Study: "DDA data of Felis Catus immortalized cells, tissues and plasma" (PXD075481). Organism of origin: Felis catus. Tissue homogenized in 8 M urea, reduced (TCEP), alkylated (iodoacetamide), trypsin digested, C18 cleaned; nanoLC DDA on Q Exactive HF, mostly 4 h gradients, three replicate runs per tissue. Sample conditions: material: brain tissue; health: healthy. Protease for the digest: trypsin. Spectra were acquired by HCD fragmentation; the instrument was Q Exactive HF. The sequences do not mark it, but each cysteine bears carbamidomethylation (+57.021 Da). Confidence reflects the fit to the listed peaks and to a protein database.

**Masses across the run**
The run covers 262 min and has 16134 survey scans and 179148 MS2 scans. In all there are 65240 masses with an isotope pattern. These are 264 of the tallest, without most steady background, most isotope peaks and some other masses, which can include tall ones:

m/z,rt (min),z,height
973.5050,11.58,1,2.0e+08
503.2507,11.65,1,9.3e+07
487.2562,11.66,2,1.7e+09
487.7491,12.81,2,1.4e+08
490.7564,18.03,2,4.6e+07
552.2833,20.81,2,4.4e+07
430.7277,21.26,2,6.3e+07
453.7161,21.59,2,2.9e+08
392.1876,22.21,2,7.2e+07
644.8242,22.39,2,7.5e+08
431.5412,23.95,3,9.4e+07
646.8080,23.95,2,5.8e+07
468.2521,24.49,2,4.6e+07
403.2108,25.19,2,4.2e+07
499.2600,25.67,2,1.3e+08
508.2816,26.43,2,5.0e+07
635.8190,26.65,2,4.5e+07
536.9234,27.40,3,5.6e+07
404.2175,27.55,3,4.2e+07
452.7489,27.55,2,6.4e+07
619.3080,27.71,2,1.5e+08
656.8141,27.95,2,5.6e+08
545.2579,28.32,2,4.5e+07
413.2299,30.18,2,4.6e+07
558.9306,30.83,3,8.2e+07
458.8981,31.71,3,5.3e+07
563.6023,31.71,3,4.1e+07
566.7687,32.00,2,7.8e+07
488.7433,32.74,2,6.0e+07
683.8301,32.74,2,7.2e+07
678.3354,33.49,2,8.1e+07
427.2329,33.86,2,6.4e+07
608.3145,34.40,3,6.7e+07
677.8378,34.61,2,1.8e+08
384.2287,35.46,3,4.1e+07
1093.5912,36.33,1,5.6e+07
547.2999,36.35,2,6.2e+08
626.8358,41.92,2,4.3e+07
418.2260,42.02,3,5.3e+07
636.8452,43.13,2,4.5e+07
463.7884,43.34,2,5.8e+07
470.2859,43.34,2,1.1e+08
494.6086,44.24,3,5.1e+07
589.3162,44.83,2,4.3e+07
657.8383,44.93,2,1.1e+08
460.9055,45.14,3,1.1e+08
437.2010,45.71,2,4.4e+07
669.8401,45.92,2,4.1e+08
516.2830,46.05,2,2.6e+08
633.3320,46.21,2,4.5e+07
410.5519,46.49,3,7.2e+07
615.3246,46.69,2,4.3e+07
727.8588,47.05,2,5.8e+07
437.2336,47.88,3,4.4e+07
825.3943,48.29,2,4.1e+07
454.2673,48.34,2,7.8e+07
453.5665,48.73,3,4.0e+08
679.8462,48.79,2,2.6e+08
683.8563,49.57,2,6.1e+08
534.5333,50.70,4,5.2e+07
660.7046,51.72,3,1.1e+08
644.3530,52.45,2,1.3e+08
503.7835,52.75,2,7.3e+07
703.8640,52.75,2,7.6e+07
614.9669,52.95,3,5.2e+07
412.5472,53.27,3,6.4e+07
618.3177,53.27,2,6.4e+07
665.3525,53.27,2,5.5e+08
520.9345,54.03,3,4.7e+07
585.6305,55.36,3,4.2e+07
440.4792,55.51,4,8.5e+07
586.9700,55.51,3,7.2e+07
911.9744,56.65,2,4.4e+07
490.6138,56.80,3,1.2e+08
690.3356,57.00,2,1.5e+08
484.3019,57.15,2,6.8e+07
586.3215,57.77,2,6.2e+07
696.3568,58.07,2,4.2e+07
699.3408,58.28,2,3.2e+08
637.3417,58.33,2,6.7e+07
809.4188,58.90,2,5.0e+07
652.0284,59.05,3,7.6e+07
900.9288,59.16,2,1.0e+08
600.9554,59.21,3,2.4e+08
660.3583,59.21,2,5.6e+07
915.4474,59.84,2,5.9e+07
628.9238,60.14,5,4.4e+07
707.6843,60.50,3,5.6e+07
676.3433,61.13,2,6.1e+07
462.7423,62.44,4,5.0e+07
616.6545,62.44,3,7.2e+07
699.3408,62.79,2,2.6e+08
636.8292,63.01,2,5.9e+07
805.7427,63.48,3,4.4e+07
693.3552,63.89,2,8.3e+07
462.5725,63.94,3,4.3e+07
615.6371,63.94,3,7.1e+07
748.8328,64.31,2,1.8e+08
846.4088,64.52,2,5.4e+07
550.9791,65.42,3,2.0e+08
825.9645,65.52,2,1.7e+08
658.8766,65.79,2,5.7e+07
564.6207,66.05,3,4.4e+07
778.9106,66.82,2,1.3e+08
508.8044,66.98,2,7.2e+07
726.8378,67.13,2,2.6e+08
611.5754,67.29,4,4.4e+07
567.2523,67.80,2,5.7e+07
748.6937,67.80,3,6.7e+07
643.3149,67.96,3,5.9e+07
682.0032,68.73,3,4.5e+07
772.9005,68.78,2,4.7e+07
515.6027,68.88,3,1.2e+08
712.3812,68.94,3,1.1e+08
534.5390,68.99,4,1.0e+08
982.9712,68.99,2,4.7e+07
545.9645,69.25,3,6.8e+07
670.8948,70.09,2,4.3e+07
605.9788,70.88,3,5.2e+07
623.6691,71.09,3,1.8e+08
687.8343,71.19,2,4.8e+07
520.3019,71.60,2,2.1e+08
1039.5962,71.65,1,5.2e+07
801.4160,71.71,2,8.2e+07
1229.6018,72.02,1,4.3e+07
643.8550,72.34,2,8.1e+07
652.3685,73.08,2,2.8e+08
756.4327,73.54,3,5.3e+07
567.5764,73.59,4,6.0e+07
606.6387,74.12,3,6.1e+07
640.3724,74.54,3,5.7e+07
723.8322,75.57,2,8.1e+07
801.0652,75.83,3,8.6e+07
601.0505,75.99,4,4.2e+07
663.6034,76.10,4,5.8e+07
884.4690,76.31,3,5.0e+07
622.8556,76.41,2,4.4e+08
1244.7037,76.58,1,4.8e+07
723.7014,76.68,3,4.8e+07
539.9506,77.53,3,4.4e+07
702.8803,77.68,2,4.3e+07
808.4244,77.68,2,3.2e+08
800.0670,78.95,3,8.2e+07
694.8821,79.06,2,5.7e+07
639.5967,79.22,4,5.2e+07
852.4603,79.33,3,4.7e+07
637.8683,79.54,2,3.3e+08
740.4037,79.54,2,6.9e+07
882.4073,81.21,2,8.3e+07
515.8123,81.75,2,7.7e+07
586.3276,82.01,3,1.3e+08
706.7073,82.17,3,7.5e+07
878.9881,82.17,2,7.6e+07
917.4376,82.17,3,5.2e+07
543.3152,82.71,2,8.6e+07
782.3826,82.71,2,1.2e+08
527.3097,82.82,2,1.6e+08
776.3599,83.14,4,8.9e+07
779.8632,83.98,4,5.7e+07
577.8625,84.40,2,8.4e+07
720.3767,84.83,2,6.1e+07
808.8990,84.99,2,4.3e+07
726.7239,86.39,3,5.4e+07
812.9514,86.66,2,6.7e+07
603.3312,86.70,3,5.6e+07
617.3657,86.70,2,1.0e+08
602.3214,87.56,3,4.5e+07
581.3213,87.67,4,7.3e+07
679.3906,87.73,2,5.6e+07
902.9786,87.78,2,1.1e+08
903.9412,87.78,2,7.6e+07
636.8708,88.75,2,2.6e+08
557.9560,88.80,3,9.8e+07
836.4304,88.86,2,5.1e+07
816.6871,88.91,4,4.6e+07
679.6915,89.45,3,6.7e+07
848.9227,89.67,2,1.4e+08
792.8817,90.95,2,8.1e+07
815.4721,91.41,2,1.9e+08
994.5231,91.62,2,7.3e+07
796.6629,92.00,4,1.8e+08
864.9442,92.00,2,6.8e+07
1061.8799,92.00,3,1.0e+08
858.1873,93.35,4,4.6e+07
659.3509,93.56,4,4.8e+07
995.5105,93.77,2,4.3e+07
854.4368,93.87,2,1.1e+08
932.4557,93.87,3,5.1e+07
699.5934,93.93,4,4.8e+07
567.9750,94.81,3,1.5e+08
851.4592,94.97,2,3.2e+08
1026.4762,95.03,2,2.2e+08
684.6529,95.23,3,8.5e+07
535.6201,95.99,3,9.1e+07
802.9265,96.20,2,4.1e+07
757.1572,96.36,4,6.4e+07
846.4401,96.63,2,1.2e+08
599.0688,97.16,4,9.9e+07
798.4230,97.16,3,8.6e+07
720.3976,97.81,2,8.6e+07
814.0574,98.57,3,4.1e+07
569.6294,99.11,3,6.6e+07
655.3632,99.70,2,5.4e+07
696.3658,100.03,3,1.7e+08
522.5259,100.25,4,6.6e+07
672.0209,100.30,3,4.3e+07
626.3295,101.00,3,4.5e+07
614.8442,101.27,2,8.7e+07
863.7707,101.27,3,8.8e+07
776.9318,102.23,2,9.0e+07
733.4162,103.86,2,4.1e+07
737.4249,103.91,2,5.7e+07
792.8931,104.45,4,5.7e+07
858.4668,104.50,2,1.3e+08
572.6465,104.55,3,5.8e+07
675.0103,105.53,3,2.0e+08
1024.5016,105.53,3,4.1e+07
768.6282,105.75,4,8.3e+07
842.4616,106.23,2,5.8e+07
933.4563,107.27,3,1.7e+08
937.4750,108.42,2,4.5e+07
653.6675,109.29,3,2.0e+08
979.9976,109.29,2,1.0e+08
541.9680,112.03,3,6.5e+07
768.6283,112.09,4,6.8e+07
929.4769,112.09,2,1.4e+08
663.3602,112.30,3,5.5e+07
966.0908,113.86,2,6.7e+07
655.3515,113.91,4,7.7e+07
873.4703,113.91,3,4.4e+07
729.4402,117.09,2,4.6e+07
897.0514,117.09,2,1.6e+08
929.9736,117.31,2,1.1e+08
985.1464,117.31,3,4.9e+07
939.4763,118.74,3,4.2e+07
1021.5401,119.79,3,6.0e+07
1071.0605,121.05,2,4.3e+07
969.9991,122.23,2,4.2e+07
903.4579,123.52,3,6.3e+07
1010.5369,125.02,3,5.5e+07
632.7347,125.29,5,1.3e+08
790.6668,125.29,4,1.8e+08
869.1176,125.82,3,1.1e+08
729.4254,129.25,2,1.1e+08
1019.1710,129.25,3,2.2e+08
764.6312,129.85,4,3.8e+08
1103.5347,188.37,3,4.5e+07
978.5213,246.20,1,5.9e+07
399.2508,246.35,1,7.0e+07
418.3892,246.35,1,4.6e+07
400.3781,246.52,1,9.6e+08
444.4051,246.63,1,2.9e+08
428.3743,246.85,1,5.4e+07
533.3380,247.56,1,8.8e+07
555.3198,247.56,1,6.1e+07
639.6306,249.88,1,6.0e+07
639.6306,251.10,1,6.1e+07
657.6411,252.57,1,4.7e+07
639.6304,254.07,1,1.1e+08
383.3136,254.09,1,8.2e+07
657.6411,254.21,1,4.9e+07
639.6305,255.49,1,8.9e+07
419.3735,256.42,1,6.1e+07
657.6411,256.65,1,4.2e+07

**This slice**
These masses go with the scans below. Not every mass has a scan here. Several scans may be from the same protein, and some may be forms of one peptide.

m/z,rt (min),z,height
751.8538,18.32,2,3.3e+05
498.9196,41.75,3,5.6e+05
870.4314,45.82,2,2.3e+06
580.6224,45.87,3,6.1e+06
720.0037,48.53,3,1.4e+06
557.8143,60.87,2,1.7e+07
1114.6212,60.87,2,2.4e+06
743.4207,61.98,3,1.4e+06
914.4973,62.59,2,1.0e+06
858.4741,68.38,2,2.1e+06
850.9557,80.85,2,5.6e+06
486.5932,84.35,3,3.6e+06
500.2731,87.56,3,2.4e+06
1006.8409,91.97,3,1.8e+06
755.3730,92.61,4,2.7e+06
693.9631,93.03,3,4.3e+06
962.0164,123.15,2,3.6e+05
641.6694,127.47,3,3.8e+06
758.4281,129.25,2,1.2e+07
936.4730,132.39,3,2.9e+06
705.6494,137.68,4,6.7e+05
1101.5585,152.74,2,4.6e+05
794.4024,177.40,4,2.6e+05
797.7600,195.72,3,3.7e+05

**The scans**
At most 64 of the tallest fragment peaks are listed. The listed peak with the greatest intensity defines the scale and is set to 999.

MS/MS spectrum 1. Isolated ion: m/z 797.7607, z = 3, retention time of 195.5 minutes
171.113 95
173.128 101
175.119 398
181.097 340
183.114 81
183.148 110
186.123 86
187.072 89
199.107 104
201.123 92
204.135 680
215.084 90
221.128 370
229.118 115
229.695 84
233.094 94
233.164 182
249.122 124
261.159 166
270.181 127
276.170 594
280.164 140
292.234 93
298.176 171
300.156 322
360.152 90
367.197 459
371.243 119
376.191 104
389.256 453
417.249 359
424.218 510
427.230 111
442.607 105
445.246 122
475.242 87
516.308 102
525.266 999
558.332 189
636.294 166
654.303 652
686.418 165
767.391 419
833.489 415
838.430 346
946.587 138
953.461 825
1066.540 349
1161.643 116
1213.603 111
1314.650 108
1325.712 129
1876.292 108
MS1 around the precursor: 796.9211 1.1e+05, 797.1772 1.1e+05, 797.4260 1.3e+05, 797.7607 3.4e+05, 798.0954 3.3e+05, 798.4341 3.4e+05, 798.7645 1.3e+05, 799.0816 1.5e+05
Annotated peaks:
204.135	y2
367.197	y3
424.218	y4
525.266	y5
654.303	y6
767.391	y7
838.430	y8
953.461	y9
1066.540	y10
1213.603	y11
1314.650	y12
276.170	b2
389.256	b3
686.418	b6
833.489	b7
417.249	b7++
946.587	b8
1325.712	b11
636.294	y6-H2O
371.243	b3-H2O
186.123	b3-H2O++
1161.643	b10-NH3
171.113	int. PT-CO
173.128	int. TV-CO
181.097	int. PT-H2O
183.114	int. TV-H2O
187.072	int. DA
199.107	int. PT
201.123	int. TV
215.084	int. MT-H2O
221.128	int. TF-CO
229.118	int. LD
233.094	int. MT
233.164	int. FL-CO
249.122	int. TF
261.159	int. FL
280.164	int. PTV-H2O
298.176	int. PTV
300.156	int. LDA
445.246	int. PTVF
558.332	int. PTVFL
Potential peptides: {"FKIPTVFLMTFLDALETGYGK": "high"}
Protein: Phosphodiesterase (PDE1B, A0ABI8A2U4)

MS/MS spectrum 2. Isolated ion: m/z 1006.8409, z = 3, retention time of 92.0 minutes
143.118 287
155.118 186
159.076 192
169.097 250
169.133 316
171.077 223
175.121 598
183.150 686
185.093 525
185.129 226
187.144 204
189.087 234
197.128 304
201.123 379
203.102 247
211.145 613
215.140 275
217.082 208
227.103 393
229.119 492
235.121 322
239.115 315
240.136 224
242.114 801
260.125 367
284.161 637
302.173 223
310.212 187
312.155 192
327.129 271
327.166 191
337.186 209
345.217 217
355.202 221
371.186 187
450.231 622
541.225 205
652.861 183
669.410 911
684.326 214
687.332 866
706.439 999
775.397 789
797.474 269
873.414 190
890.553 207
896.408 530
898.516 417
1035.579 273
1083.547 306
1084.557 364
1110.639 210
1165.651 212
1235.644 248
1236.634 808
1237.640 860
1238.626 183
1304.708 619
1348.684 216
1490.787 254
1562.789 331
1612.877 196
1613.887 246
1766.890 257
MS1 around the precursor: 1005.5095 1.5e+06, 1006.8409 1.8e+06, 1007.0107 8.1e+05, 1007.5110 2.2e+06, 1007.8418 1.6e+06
Annotated peaks:
175.121	y1
669.410	y6
797.474	y7
898.516	y8
1035.579	y9
1304.708	y12
652.861	y12++
1490.787	y14
1766.890	y16
189.087	b2
302.173	b3
171.077	b2-H2O
284.161	b3-H2O
327.166	int. TQP
Potential peptides: {"STLMDTLFNTKFEGEPATHTQPGVQLR": "fairly high"}
Protein: a variant or close relative of Septin (SEPTIN11, A0ABI8A103)

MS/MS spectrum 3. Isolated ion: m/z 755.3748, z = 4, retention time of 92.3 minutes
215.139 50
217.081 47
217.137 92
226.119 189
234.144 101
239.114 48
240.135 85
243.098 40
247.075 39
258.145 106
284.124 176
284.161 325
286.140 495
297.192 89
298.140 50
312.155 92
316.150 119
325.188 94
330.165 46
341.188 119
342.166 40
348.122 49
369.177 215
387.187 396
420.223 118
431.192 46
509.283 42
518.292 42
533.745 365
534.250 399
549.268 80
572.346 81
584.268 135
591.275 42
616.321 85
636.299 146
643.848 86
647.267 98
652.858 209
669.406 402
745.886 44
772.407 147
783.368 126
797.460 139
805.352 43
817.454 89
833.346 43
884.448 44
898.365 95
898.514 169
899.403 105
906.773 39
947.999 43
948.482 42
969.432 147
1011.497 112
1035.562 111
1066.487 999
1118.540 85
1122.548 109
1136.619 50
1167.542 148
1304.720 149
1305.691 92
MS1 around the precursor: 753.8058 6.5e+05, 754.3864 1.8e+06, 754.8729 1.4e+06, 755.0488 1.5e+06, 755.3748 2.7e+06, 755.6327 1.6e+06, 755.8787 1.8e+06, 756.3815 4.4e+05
Same neutral mass as scan 2, at another charge and at about the same time. Recurring here: scan 2's y6, y7, y8, y9, y12 and y12++.
Annotated peaks:
572.346	y5
669.406	y6
797.460	y7
898.514	y8
1035.562	y9
518.292	y9++
1136.619	y10
1304.720	y12
652.858	y12++
745.886	y14++
947.999	y17++
509.283	y9-H2O++
643.848	y12-H2O++
284.161	b3-H2O
284.124	int. GEP
298.140	int. EPA
312.155	int. DTL-H2O
330.165	int. DTL
348.122	int. MDT
Potential peptides: {"STLMDTLFNTKFEGEPATHTQPGVQLR": "fairly high"}
Protein: a variant or close relative of Septin (SEPTIN11, A0ABI8A103)

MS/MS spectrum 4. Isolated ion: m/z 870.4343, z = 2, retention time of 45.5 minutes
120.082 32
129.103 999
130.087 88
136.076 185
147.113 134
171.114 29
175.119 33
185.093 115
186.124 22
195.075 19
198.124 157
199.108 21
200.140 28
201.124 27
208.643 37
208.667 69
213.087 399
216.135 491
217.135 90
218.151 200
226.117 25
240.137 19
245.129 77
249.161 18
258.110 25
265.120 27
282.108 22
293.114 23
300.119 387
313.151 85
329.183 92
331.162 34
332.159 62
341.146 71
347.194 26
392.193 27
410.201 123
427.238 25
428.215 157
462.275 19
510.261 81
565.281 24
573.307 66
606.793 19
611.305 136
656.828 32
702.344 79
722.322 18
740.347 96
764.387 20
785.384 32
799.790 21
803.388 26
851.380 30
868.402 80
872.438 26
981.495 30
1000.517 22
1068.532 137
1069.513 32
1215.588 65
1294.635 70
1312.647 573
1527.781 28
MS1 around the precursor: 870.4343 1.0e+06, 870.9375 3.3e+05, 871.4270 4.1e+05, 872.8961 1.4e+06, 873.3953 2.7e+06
Annotated peaks:
147.113	y1
218.151	y2
347.194	y3
510.261	y4
611.305	y5
740.347	y6
868.402	y7
981.495	y8
1068.532	y9
1215.588	y10
1312.647	y11
656.828	y11++
1527.781	y13
764.387	y13++
213.087	b2
300.119	b3
428.215	b4
1000.517	b9
565.281	b10++
129.103	y1-H2O
130.087	y1-NH3
200.140	y2-H2O
201.124	y2-NH3
329.183	y3-H2O
851.380	y7-NH3
1294.635	y11-H2O
195.075	b2-H2O
282.108	b3-H2O
410.201	b4-H2O
606.793	b11-H2O++
185.093	a2
198.124	int. SK-H2O
216.135	int. SK
217.135	int. PF-CO
245.129	int. PF
258.110	int. QE
265.120	int. TY
293.114	int. YE
313.151	int. DSK-H2O
331.162	int. DSK
332.159	int. PFS
573.307	int. PFSLQ
702.344	int. PFSLQE
120.082	immonium F
136.076	immonium Y
Potential peptides: {"PDSKPFSLQETYEAK": "high"}
Protein: Septin (SEPTIN11, A0ABI8A103)

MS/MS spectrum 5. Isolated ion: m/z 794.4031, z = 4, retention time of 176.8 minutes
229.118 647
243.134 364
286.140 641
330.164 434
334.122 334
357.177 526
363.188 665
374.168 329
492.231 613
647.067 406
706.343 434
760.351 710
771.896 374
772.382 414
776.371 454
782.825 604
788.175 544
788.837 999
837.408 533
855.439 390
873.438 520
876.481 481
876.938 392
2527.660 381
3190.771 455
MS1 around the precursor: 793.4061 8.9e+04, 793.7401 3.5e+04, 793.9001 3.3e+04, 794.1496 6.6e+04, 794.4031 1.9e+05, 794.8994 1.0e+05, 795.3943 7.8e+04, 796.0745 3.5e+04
Annotated peaks:
363.188	y3
492.231	y4
776.371	y7
771.896	y14++
837.408	y15++
772.382	y28++++
330.164	b3
873.438	b8
855.439	b8-H2O
Potential peptides: {"SLEMLELGLSEAQVMMALSNHLNAVESEK with an M+1 precursor": "fairly high"}
Protein: Kinesin light chain (KLC1, A0ABI7XD72)

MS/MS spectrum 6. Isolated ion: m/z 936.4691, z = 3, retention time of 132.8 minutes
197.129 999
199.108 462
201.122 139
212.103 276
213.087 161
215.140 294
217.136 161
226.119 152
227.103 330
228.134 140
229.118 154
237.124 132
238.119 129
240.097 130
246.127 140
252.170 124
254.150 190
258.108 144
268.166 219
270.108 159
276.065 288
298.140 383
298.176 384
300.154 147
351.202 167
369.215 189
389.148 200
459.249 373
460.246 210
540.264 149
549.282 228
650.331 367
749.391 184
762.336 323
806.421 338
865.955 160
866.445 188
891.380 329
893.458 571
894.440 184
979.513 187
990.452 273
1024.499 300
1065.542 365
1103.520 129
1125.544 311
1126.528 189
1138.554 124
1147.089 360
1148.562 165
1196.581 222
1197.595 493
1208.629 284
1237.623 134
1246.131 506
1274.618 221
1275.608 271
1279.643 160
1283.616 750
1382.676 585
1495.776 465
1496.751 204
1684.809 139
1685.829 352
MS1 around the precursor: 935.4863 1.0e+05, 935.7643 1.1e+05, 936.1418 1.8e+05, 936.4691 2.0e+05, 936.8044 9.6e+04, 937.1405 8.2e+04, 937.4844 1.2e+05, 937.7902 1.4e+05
Annotated peaks:
549.282	y4
650.331	y5
749.391	y6
806.421	y7
893.458	y8
1024.499	y9
1125.544	y10
1196.581	y11
1382.676	y12
866.445	y15++
215.140	b2
1138.554	y20-H2O++
1237.623	y22-H2O++
197.129	b2-H2O
298.176	b3-H2O
300.154	int. TTP
Potential peptides: {"LTTPTYGDLNHLVWATMSGVTTCLR": "low"}

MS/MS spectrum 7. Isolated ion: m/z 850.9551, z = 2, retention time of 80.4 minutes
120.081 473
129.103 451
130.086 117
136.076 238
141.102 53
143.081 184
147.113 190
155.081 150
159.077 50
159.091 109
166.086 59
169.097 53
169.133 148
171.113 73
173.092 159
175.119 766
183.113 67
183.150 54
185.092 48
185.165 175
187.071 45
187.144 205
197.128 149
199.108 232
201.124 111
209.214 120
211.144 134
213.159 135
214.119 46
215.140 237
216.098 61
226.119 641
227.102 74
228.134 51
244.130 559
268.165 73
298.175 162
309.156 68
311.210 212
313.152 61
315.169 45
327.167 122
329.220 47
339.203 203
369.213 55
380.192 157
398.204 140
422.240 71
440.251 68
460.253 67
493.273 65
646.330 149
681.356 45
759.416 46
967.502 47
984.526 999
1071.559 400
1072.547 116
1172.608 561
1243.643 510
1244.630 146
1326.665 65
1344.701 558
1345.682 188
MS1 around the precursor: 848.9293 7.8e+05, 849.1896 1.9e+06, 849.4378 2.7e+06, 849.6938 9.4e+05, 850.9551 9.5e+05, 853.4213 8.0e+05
Annotated peaks:
175.119	y1
460.253	y4
646.330	y5
759.416	y6
984.526	y9
1071.559	y10
1172.608	y11
1243.643	y12
1344.701	y13
143.081	b2
244.130	b3
967.502	y9-NH3
226.119	b3-H2O
339.203	b4-H2O
440.251	b5-H2O
155.081	int. PG
171.113	int. GL
173.092	int. AT
185.092	int. SP
187.144	int. TI-CO
197.128	int. TI-H2O
215.140	int. TI
313.152	int. SPGA
159.091	immonium W
Potential peptides: {"AATITATSPGALWGLDR": "high"}
Protein: Cyclic nucleotide-binding domain-containing protein (PRKAR2B, A0ABI7XAI9)

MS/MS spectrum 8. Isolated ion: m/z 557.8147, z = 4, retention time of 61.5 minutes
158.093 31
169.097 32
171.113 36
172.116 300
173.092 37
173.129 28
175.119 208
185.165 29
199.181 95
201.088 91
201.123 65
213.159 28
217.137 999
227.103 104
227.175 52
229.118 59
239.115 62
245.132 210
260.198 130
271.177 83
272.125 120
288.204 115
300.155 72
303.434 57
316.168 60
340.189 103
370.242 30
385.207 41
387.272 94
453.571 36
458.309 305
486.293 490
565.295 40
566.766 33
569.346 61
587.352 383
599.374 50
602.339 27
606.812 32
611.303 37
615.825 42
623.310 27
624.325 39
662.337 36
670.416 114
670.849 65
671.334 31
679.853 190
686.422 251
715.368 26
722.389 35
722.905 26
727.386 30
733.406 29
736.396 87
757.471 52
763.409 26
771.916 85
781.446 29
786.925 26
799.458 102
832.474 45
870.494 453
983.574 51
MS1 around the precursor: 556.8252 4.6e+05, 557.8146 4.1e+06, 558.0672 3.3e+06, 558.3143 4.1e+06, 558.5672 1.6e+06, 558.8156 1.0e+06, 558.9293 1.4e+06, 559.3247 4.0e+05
Annotated peaks:
175.119	y1
288.204	y2
387.272	y3
458.309	y4
587.352	y5
686.422	y6
227.175	b2
602.339	b5
565.295	b9++
615.825	b10++
679.853	b11++
453.571	b11+++
736.396	b12++
771.916	b13++
158.093	y1-NH3
271.177	y2-NH3
370.242	y3-NH3
569.346	y5-H2O
606.812	b10-H2O++
670.849	b11-H2O++
671.334	b11-NH3++
727.386	b12-H2O++
763.409	b13-NH3++
199.181	a2
300.155	int. AVE
Potential peptides: {"LLTHHKDHFTQLAVEAVLR": "high"}
Protein: T-complex protein 1 subunit beta (CCT2, A0ABI7WXP9)

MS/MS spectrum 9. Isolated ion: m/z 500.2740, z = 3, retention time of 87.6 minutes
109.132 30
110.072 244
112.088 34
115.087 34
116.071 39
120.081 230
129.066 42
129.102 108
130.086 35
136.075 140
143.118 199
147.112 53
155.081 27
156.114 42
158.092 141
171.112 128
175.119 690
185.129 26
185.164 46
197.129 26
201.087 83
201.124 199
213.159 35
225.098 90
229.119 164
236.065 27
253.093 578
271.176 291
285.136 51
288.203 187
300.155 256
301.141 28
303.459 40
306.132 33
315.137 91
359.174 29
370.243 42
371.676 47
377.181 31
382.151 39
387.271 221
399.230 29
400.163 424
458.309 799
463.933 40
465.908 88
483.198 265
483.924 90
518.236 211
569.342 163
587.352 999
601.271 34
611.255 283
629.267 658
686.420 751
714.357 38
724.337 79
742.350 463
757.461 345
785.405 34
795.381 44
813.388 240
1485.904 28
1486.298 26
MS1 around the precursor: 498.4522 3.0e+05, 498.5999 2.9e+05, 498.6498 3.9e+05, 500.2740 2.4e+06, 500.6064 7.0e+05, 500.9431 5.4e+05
Relative to scan 8, the neutral mass is about 729.43 Da lighter. The peaks in common include scan 8's y1, y2, y3, y4, y5 and y6. Moved by the same mass, divided by the ion's charge: scan 8's b11++ to 315.137 (b5++ here), b12++ to 371.676 (b6++ here).
Annotated peaks:
175.119	y1
288.203	y2
387.271	y3
458.309	y4
587.352	y5
686.420	y6
757.461	y7
253.093	b2
400.163	b3
629.267	b5
315.137	b5++
742.350	b6
371.676	b6++
813.388	b7
158.092	y1-NH3
271.176	y2-NH3
370.243	y3-NH3
569.342	y5-H2O
382.151	b3-H2O
483.198	b4-H2O
611.255	b5-H2O
306.132	b5-H2O++
724.337	b6-H2O
795.381	b7-H2O
225.098	a2
601.271	a5
714.357	a6
143.118	int. AV-CO
171.112	int. AV
185.129	int. LA
185.164	int. VL-CO
201.087	int. EA
201.124	int. VE-CO
213.159	int. VL
229.119	int. VE
285.136	int. HF
300.155	int. AVE
359.174	int. FTQ-H2O
377.181	int. FTQ
110.072	immonium H
112.088	immonium R-NH3
120.081	immonium F
Potential peptides: {"DHFTQLAVEAVLR": "high"}
Protein: T-complex protein 1 subunit beta (CCT2, A0ABI7WXP9)

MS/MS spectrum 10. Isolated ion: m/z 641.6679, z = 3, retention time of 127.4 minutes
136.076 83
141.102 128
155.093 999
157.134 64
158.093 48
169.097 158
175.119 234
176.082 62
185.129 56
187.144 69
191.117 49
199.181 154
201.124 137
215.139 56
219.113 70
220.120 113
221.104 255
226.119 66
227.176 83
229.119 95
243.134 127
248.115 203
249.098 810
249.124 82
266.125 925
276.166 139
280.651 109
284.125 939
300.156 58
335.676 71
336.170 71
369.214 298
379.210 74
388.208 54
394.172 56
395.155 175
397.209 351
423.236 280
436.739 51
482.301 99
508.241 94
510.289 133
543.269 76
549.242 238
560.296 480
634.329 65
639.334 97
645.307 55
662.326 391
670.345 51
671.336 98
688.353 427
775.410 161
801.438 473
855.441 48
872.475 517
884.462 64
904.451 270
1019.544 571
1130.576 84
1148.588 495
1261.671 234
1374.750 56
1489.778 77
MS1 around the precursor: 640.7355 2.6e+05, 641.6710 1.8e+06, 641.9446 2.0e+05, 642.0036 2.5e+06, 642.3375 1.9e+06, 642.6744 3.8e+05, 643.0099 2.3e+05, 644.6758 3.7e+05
Annotated peaks:
175.119	y1
276.166	y2
423.236	y3
560.296	y4
280.651	y4++
688.353	y5
801.438	y6
872.475	y7
436.739	y7++
1019.544	y8
1148.588	y9
1261.671	y10
1374.750	y11
1489.778	y12
266.125	b2
549.242	b5
662.326	b6
775.410	b7
388.208	b7++
904.451	b8
158.093	y1-NH3
543.269	y4-NH3
670.345	y5-H2O
335.676	y5-H2O++
336.170	y5-NH3++
855.441	y7-NH3
1130.576	y9-H2O
884.462	y15-H2O++
248.115	b2-H2O
249.098	b2-NH3
634.329	a6
141.102	int. PA-CO
157.134	int. AL-CO
169.097	int. PA
185.129	int. AL
191.117	int. FA-CO
199.181	int. LL-CO
201.124	int. DL-CO
215.139	int. LE-CO
219.113	int. FA
226.119	int. QP
227.176	int. LL
229.119	int. DL
243.134	int. LE
249.124	int. FT
284.125	int. PAD
300.156	int. ADL
379.210	int. LQH
397.209	int. PADL
639.334	int. PADLLE
Potential peptides: {"HQPADLLEFALQHFTR": "high"}
Protein: Cyclic nucleotide-binding domain-containing protein (PRKAR2B, A0ABI7XAI9)

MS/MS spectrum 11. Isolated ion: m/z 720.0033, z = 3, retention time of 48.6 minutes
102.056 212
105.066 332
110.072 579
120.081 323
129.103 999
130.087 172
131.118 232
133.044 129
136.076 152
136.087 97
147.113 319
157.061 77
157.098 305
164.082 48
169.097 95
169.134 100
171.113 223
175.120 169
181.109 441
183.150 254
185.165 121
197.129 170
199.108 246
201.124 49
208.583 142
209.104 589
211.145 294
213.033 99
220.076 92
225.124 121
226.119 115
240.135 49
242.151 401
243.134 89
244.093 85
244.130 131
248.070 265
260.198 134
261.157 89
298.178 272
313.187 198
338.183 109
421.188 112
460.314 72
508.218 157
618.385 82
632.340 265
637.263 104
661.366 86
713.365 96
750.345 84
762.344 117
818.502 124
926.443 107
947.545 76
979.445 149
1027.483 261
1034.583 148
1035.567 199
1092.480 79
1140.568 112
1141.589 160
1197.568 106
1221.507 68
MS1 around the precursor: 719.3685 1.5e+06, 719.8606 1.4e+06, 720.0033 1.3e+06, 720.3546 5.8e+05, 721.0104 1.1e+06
Annotated peaks:
632.340	y5
1092.480	y9
1221.507	y10
209.104	b2
661.366	b6
181.109	a2
102.056	immonium E
110.072	immonium H
120.081	immonium F
Potential peptides: {"HAPLIEFEEEESDKREAE": "fairly high"}
Protein: Methylcrotonoyl-CoA carboxylase 1 (MCCC1, A0ABI7YYC7)
Likely also present: LQAFSAAIESCNK, 2+, precursor 719.86. Ions: y1 147.113, b2 242.151, y2 261.157, b3 313.187, y3 421.188, y4 508.218, y5 637.263, y6 750.345, y9 979.445

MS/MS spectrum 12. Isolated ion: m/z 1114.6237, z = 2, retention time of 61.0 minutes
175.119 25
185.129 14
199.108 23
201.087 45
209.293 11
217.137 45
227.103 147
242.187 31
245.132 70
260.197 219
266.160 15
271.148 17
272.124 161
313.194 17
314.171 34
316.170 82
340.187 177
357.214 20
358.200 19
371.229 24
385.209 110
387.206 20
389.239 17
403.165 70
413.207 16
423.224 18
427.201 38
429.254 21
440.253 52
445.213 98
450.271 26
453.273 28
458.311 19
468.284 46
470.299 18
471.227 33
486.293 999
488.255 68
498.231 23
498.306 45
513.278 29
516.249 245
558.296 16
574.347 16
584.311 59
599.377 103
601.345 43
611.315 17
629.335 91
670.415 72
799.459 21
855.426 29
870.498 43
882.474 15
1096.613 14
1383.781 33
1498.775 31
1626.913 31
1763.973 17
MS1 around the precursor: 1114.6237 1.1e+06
Annotated peaks:
175.119	y1
458.311	y4
1383.781	y12
1498.775	y13
1626.913	y14
1763.973	y15
882.474	y15++
Potential peptides: {"LLTHHKDHFTQLAVEAVLR": "fairly high"}
Protein: T-complex protein 1 subunit beta (CCT2, A0ABI7WXP9)

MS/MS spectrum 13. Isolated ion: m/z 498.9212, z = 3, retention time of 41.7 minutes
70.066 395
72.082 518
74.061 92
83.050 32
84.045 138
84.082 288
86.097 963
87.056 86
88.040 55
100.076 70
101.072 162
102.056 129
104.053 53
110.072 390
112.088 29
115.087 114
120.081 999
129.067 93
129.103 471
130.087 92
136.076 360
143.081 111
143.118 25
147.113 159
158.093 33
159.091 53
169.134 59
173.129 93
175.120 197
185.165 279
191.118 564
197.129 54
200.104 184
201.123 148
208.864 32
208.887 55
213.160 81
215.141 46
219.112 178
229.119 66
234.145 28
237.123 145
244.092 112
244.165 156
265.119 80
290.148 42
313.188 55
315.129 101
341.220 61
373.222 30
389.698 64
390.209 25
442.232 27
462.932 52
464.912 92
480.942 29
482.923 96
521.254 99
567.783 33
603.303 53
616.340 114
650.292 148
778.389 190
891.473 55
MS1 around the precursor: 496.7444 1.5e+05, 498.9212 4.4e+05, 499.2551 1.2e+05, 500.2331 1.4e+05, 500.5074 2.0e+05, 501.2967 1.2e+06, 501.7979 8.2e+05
Annotated peaks:
175.120	y1
390.209	y3
521.254	y4
650.292	y5
778.389	y6
389.698	y6++
891.473	y7
567.783	y10++
603.303	y11++
219.112	b2
290.148	b3
158.093	y1-NH3
191.118	a2
200.104	int. AAG
244.092	int. GAD
315.129	int. AGAD
84.045	immonium E-H2O
84.082	immonium K-NH3
86.097	immonium L/I
88.040	immonium D
101.072	immonium Q
102.056	immonium E
104.053	immonium M
112.088	immonium R-NH3
120.081	immonium F
Potential peptides: {"AFAAGADIKEMQSR": "high"}
Protein: Enoyl-CoA hydratase, mitochondrial (A0ABI7X9J1)

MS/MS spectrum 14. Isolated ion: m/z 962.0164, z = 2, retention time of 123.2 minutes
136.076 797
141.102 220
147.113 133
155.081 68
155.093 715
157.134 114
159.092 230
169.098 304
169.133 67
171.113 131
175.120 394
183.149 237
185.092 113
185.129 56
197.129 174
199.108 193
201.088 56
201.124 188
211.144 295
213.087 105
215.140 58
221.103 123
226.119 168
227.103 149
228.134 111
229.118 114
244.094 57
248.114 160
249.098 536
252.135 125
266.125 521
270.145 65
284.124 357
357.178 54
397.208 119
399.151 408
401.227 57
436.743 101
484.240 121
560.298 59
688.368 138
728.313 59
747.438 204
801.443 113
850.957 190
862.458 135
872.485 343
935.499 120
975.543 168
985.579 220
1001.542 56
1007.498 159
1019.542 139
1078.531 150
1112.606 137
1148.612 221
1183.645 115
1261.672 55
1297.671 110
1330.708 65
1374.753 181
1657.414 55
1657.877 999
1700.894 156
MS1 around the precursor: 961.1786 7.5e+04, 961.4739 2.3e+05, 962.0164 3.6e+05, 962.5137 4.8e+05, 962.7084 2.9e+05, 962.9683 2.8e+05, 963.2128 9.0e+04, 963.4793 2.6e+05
Same neutral mass as scan 10, at another charge, but 4 min earlier. Shared peaks include scan 10's b2, y1, y4, y6, y7, y8, y10 and y11.
Annotated peaks:
175.120	y1
560.298	y4
801.443	y6
872.485	y7
1019.542	y8
1261.672	y10
1374.753	y11
1657.877	y14
266.125	b2
1001.542	y8-H2O
248.114	b2-H2O
249.098	b2-NH3
284.124	int. PAD
397.208	int. PADL
Potential peptides: {"HQPADLLEFALQHFTR": "high"}
Protein: Cyclic nucleotide-binding domain-containing protein (PRKAR2B, A0ABI7XAI9)

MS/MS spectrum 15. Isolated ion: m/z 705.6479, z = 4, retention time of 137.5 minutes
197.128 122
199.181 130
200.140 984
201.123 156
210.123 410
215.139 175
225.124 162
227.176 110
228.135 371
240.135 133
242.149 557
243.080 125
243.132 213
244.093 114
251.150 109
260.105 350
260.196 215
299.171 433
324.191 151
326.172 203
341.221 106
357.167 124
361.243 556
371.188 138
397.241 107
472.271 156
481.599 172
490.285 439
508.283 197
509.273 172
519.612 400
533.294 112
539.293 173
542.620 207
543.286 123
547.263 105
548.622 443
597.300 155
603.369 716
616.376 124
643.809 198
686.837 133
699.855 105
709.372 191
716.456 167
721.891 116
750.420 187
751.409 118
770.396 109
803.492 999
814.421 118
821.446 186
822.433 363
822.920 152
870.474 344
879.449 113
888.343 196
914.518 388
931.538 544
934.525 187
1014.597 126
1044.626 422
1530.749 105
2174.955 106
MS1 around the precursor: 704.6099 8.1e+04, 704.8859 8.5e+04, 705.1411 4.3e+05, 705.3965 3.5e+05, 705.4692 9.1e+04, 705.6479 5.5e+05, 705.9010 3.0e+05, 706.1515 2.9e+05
Annotated peaks:
260.196	y2
361.243	y3
490.285	y4
603.369	y5
716.456	y6
803.492	y7
931.538	y8
1044.626	y9
870.474	y15++
934.525	y16++
228.135	b2
341.221	b3
472.271	y4-H2O
914.518	y8-NH3
210.123	b2-H2O
324.191	b3-NH3
508.283	b5-H2O
509.273	b5-NH3
750.420	b7-H2O
751.409	b7-NH3
821.446	b8-H2O
822.433	b8-NH3
822.920	b15-H2O++
879.449	b16-H2O++
200.140	a2
197.128	int. TL-H2O
199.181	int. IL-CO
201.123	int. SI
215.139	int. TL
225.124	int. LE-H2O
227.176	int. IL
242.149	int. IQ
243.132	int. LE
299.171	int. IQG
Potential peptides: {"QVIQGLEALKN(deam)EHNSILQSLLETLK": "very low", "QVIQGLEALKNEHN(deam)SILQSLLETLK": "very low", "QVIQGLEALKNEHNSILQSLLETLK with an M+1 precursor": "very low"}
Protein: Kinesin light chain (KLC1, A0ABI7XD72)

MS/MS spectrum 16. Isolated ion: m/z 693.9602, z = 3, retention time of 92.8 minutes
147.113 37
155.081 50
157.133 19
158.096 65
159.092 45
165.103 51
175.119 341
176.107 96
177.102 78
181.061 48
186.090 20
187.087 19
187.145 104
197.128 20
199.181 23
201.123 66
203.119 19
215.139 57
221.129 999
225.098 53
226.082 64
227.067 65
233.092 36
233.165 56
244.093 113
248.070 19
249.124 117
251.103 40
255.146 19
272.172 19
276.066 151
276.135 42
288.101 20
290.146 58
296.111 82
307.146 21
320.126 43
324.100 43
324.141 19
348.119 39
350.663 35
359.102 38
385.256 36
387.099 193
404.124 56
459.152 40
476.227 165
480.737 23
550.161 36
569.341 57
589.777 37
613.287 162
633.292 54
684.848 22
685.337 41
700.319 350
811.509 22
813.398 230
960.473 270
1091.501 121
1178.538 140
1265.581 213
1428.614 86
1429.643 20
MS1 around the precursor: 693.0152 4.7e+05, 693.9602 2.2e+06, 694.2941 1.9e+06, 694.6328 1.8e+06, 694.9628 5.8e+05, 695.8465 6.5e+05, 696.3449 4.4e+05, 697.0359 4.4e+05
Annotated peaks:
175.119	y1
290.146	y2
476.227	y3
613.287	y4
307.146	y4++
700.319	y5
350.663	y5++
813.398	y6
960.473	y7
480.737	y7++
1091.501	y8
1178.538	y9
589.777	y9++
1265.581	y10
633.292	y10++
249.124	b2
221.129	a2
201.123	int. LS
225.098	int. SH
233.092	int. YS-H2O
244.093	int. QD
248.070	int. DC-CO
251.103	int. YS
276.066	int. DC
276.135	int. FQ
324.100	int. CY
404.124	int. QDC
159.092	immonium W
Potential peptides: {"TFQDCYSSMFLSHWDR": "high"}
Protein: Enoyl-CoA hydratase, mitochondrial (A0ABI7X9J1)

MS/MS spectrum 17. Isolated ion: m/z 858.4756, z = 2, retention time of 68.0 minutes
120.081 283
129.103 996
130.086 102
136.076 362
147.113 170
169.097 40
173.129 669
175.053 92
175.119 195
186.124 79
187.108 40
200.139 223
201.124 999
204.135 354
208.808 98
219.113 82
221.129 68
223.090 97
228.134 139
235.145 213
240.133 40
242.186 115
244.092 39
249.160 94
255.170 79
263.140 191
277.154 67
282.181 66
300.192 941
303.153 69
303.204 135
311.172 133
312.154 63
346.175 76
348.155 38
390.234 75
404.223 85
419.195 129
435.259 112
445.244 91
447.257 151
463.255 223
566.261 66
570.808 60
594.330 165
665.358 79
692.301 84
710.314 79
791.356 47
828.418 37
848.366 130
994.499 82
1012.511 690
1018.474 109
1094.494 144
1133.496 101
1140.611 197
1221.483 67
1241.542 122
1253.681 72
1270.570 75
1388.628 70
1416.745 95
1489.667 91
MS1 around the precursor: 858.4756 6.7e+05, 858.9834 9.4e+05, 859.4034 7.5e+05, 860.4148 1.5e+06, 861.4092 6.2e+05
Annotated peaks:
147.113	y1
204.135	y2
303.204	y3
390.234	y4
447.257	y5
594.330	y6
665.358	y7
828.418	y8
1012.511	y10
1140.611	y11
570.808	y11++
1253.681	y12
1416.745	y13
201.124	b2
300.192	b3
463.255	b4
129.103	y1-H2O
130.086	y1-NH3
186.124	y2-H2O
187.108	y2-NH3
994.499	y10-H2O
282.181	b3-H2O
445.244	b4-H2O
173.129	a2
435.259	a4
219.113	int. AF
235.145	int. VY-CO
242.186	int. LK
249.160	int. YL-CO
263.140	int. VY
277.154	int. YL
348.155	int. PSY
419.195	int. PSYA
566.261	int. PSYAF
120.081	immonium F
136.076	immonium Y
Potential peptides: {"SIVYLKPSYAFGSVGK": "high"}
Protein: peptidylprolyl isomerase (FKBP4, A0ABI7Z705)

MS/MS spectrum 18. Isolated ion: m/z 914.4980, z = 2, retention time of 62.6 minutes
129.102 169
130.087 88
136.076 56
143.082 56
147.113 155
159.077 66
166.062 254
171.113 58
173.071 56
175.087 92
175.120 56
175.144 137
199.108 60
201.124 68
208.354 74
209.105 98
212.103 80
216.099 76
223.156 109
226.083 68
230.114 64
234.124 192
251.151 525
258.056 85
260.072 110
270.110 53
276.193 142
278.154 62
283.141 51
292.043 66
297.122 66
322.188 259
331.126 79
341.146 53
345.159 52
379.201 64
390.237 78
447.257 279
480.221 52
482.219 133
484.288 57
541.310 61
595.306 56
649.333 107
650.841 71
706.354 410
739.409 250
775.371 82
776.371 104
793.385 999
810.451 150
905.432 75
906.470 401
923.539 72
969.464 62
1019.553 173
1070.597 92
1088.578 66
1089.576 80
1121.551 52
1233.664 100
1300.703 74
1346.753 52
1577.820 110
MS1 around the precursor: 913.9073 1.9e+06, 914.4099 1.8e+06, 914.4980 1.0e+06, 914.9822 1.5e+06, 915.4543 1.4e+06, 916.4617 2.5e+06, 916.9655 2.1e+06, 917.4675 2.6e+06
Annotated peaks:
147.113	y1
484.288	y4
541.310	y5
739.409	y7
810.451	y8
923.539	y9
1070.597	y10
1233.664	y11
1346.753	y12
1577.820	y14
251.151	b2
322.188	b3
482.219	b4
595.306	b5
905.432	b7
129.102	y1-H2O
130.087	y1-NH3
223.156	a2
345.159	int. ACL
480.221	int. PTGHS
136.076	immonium Y
Potential peptides: {"IHACLYFIAPTGHSLK": "high"}
Protein: Septin (SEPTIN11, A0ABI8A103)

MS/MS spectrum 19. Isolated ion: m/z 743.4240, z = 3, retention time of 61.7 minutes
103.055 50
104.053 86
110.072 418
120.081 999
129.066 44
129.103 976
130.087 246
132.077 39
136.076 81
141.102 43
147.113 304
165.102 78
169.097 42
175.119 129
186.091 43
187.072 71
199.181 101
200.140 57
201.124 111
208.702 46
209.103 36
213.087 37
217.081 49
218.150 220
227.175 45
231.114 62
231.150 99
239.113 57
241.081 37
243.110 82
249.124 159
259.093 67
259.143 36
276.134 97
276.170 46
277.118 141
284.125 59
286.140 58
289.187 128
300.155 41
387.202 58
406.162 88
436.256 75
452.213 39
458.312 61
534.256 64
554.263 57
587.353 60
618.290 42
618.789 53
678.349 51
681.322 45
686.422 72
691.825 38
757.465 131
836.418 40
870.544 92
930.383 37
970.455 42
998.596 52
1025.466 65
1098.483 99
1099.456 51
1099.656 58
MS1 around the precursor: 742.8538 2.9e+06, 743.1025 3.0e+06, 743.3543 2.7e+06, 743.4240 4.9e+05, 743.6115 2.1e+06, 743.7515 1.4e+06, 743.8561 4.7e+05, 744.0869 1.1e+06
The same neutral mass as scan 8, in a different charge state and at about the same time. The peaks in common include scan 8's b2, y1, y4, y5 and y6.
Annotated peaks:
175.119	y1
458.312	y4
587.353	y5
686.422	y6
757.465	y7
870.544	y8
998.596	y9
1099.656	y10
227.175	b2
199.181	a2
300.155	int. AVE
110.072	immonium H
120.081	immonium F
Potential peptides: {"LLTHHKDHFTQLAVEAVLR": "high"}
Protein: T-complex protein 1 subunit beta (CCT2, A0ABI7WXP9)

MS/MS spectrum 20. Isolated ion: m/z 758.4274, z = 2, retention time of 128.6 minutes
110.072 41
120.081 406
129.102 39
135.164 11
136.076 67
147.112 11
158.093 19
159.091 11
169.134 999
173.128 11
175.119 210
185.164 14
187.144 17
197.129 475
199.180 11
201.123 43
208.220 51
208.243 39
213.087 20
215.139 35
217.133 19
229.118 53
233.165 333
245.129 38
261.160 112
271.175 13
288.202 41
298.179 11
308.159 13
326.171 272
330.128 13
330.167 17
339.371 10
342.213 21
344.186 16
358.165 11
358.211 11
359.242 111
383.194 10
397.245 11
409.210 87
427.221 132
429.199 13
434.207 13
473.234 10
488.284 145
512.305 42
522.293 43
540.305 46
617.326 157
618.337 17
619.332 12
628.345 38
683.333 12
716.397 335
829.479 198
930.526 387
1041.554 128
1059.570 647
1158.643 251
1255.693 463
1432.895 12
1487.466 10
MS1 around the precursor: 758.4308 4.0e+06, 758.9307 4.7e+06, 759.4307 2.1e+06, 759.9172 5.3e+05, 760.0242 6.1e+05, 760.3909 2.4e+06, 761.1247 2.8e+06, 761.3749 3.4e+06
Annotated peaks:
175.119	y1
288.202	y2
359.242	y3
488.284	y4
617.326	y5
716.397	y6
829.479	y7
930.526	y8
1059.570	y9
1158.643	y10
1255.693	y11
628.345	y11++
261.160	b2
358.211	b3
158.093	y1-NH3
271.175	y2-NH3
342.213	y3-NH3
1041.554	y9-H2O
233.165	a2
169.134	int. PV-CO
187.144	int. TL-CO
197.129	int. PV
201.123	int. VE-CO
215.139	int. TL
217.133	int. FP-CO
229.118	int. VE
245.129	int. FP
308.159	int. PVE-H2O
326.171	int. PVE
330.128	int. EEA
330.167	int. VET
427.221	int. PVET
429.199	int. VEEA
540.305	int. PVETL
120.081	immonium F
Potential peptides: {"IFPVETLVEEAIR": "high"}
Protein: Enoyl-CoA hydratase, mitochondrial (A0ABI7X9J1)

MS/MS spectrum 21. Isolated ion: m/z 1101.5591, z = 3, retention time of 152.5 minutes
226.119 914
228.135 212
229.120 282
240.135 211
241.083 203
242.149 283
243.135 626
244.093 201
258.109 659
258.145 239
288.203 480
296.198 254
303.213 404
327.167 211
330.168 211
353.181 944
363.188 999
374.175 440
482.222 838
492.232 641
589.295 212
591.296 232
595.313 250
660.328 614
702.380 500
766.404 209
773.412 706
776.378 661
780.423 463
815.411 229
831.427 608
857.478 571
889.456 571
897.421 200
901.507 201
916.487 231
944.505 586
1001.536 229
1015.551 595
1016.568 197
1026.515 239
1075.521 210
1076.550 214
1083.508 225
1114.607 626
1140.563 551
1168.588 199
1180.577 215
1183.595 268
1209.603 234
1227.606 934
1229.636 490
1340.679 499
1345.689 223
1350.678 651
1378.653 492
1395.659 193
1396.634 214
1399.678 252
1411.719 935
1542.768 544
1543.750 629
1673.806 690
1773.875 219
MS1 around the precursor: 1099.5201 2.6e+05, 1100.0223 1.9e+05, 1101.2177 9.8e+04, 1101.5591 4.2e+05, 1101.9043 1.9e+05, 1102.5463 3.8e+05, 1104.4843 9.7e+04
Annotated peaks:
363.188	y3
492.232	y4
591.296	y5
776.378	y7
889.456	y8
1026.515	y9
1140.563	y10
1227.606	y11
1340.679	y12
1411.719	y13
1542.768	y14
1673.806	y15
1543.750	y28++
589.295	b5
702.380	b6
831.427	b7
944.505	b8
1001.536	b9
1114.607	b10
258.145	y2-H2O
1209.603	y11-H2O
228.135	int. QV
229.120	int. VE
243.135	int. LE
330.168	int. SLE
374.175	int. LEM
Potential peptides: {"KSLEMLELGLSEAQVMMALSNHLNAVESEK with an M+1 precursor": "fairly high", "KSLEMLELGLSEAQ(deam)VMMALSNHLNAVESEK": "very low"}
A deamidated peptide is hard to tell from a heavier isotope of the unmodified one.
Protein: Kinesin light chain (KLC1, A0ABI7XD72)

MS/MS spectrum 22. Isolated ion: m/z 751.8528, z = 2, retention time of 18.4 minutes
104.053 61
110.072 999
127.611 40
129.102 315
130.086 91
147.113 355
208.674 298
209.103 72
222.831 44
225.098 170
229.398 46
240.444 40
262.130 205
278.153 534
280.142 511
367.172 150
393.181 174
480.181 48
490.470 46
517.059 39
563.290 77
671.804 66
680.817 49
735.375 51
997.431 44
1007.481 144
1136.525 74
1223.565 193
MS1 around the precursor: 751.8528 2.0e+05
Annotated peaks:
147.113	y1
278.153	y2
393.181	y3
563.290	y5
735.375	y7
1007.481	y10
1136.525	y11
1223.565	y12
680.817	y13++
280.142	b3
367.172	b4
997.431	b11
129.102	y1-H2O
130.086	y1-NH3
671.804	y13-H2O++
262.130	b3-H2O
209.103	int. AH
225.098	int. HS
104.053	immonium M
110.072	immonium H
Potential peptides: {"AAHSEGNTTAGLDMK": "high"}
Protein: T-complex protein 1 subunit beta (CCT2, A0ABI7WXP9)

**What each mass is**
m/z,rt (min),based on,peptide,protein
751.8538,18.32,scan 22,AAHSEGNTTAGLDMK,CCT2
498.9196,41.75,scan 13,AFAAGADIKEMQSR,"Enoyl-CoA hydratase, mitochondrial (A0ABI7X9J1)"
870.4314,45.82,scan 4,PDSKPFSLQETYEAK,SEPTIN11
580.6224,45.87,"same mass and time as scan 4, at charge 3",PDSKPFSLQETYEAK,SEPTIN11
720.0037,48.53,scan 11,HAPLIEFEEEESDKREAE,MCCC1
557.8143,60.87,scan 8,LLTHHKDHFTQLAVEAVLR,CCT2
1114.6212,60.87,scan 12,LLTHHKDHFTQLAVEAVLR,CCT2
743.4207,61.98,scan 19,LLTHHKDHFTQLAVEAVLR,CCT2
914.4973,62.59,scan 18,IHACLYFIAPTGHSLK,SEPTIN11
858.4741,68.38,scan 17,SIVYLKPSYAFGSVGK,FKBP4
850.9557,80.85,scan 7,AATITATSPGALWGLDR,PRKAR2B
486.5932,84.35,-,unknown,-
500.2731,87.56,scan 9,DHFTQLAVEAVLR,CCT2
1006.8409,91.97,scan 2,STLMDTLFNTKFEGEPATHTQPGVQLR,a variant or close relative of SEPTIN11
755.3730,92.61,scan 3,STLMDTLFNTKFEGEPATHTQPGVQLR,a variant or close relative of SEPTIN11
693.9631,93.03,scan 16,TFQDCYSSMFLSHWDR,"Enoyl-CoA hydratase, mitochondrial (A0ABI7X9J1)"
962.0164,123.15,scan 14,HQPADLLEFALQHFTR,PRKAR2B
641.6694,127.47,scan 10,HQPADLLEFALQHFTR,PRKAR2B
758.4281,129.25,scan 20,IFPVETLVEEAIR,"Enoyl-CoA hydratase, mitochondrial (A0ABI7X9J1)"
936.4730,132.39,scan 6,LTTPTYGDLNHLVWATMSGVTTCLR (only a guess),-
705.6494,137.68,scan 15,QVIQGLEALKN(deam)EHNSILQSLLETLK (modification uncertain),KLC1
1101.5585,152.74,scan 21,KSLEMLELGLSEAQVMMALSNHLNAVESEK with an M+1 precursor,KLC1
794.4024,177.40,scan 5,SLEMLELGLSEAQVMMALSNHLNAVESEK with an M+1 precursor,KLC1
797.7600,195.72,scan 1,FKIPTVFLMTFLDALETGYGK,PDE1B

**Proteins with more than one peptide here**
- Scans 2, 3, 4 and 18: 3 peptides of Septin (SEPTIN11, A0ABI8A103) or of its close relatives.
- Scans 5, 15 and 21: 3 peptides of Kinesin light chain (KLC1, A0ABI7XD72). These scans cover residues 30-54 and 74-103 of its 628 residues.
- Scans 7, 10 and 14: 2 peptides of Cyclic nucleotide-binding domain-containing protein (PRKAR2B, A0ABI7XAI9). These scans cover residues 222-237 and 433-449 of its 618 residues.
- Scans 8, 9, 12, 19 and 22: 3 peptides of T-complex protein 1 subunit beta (CCT2, A0ABI7WXP9). These scans cover residues 171-189 and 467-481 of its 535 residues.
- Scans 13, 16 and 20: 3 peptides of Enoyl-CoA hydratase, mitochondrial (A0ABI7X9J1). These scans cover residues 317-346 and 436-448 of its 514 residues.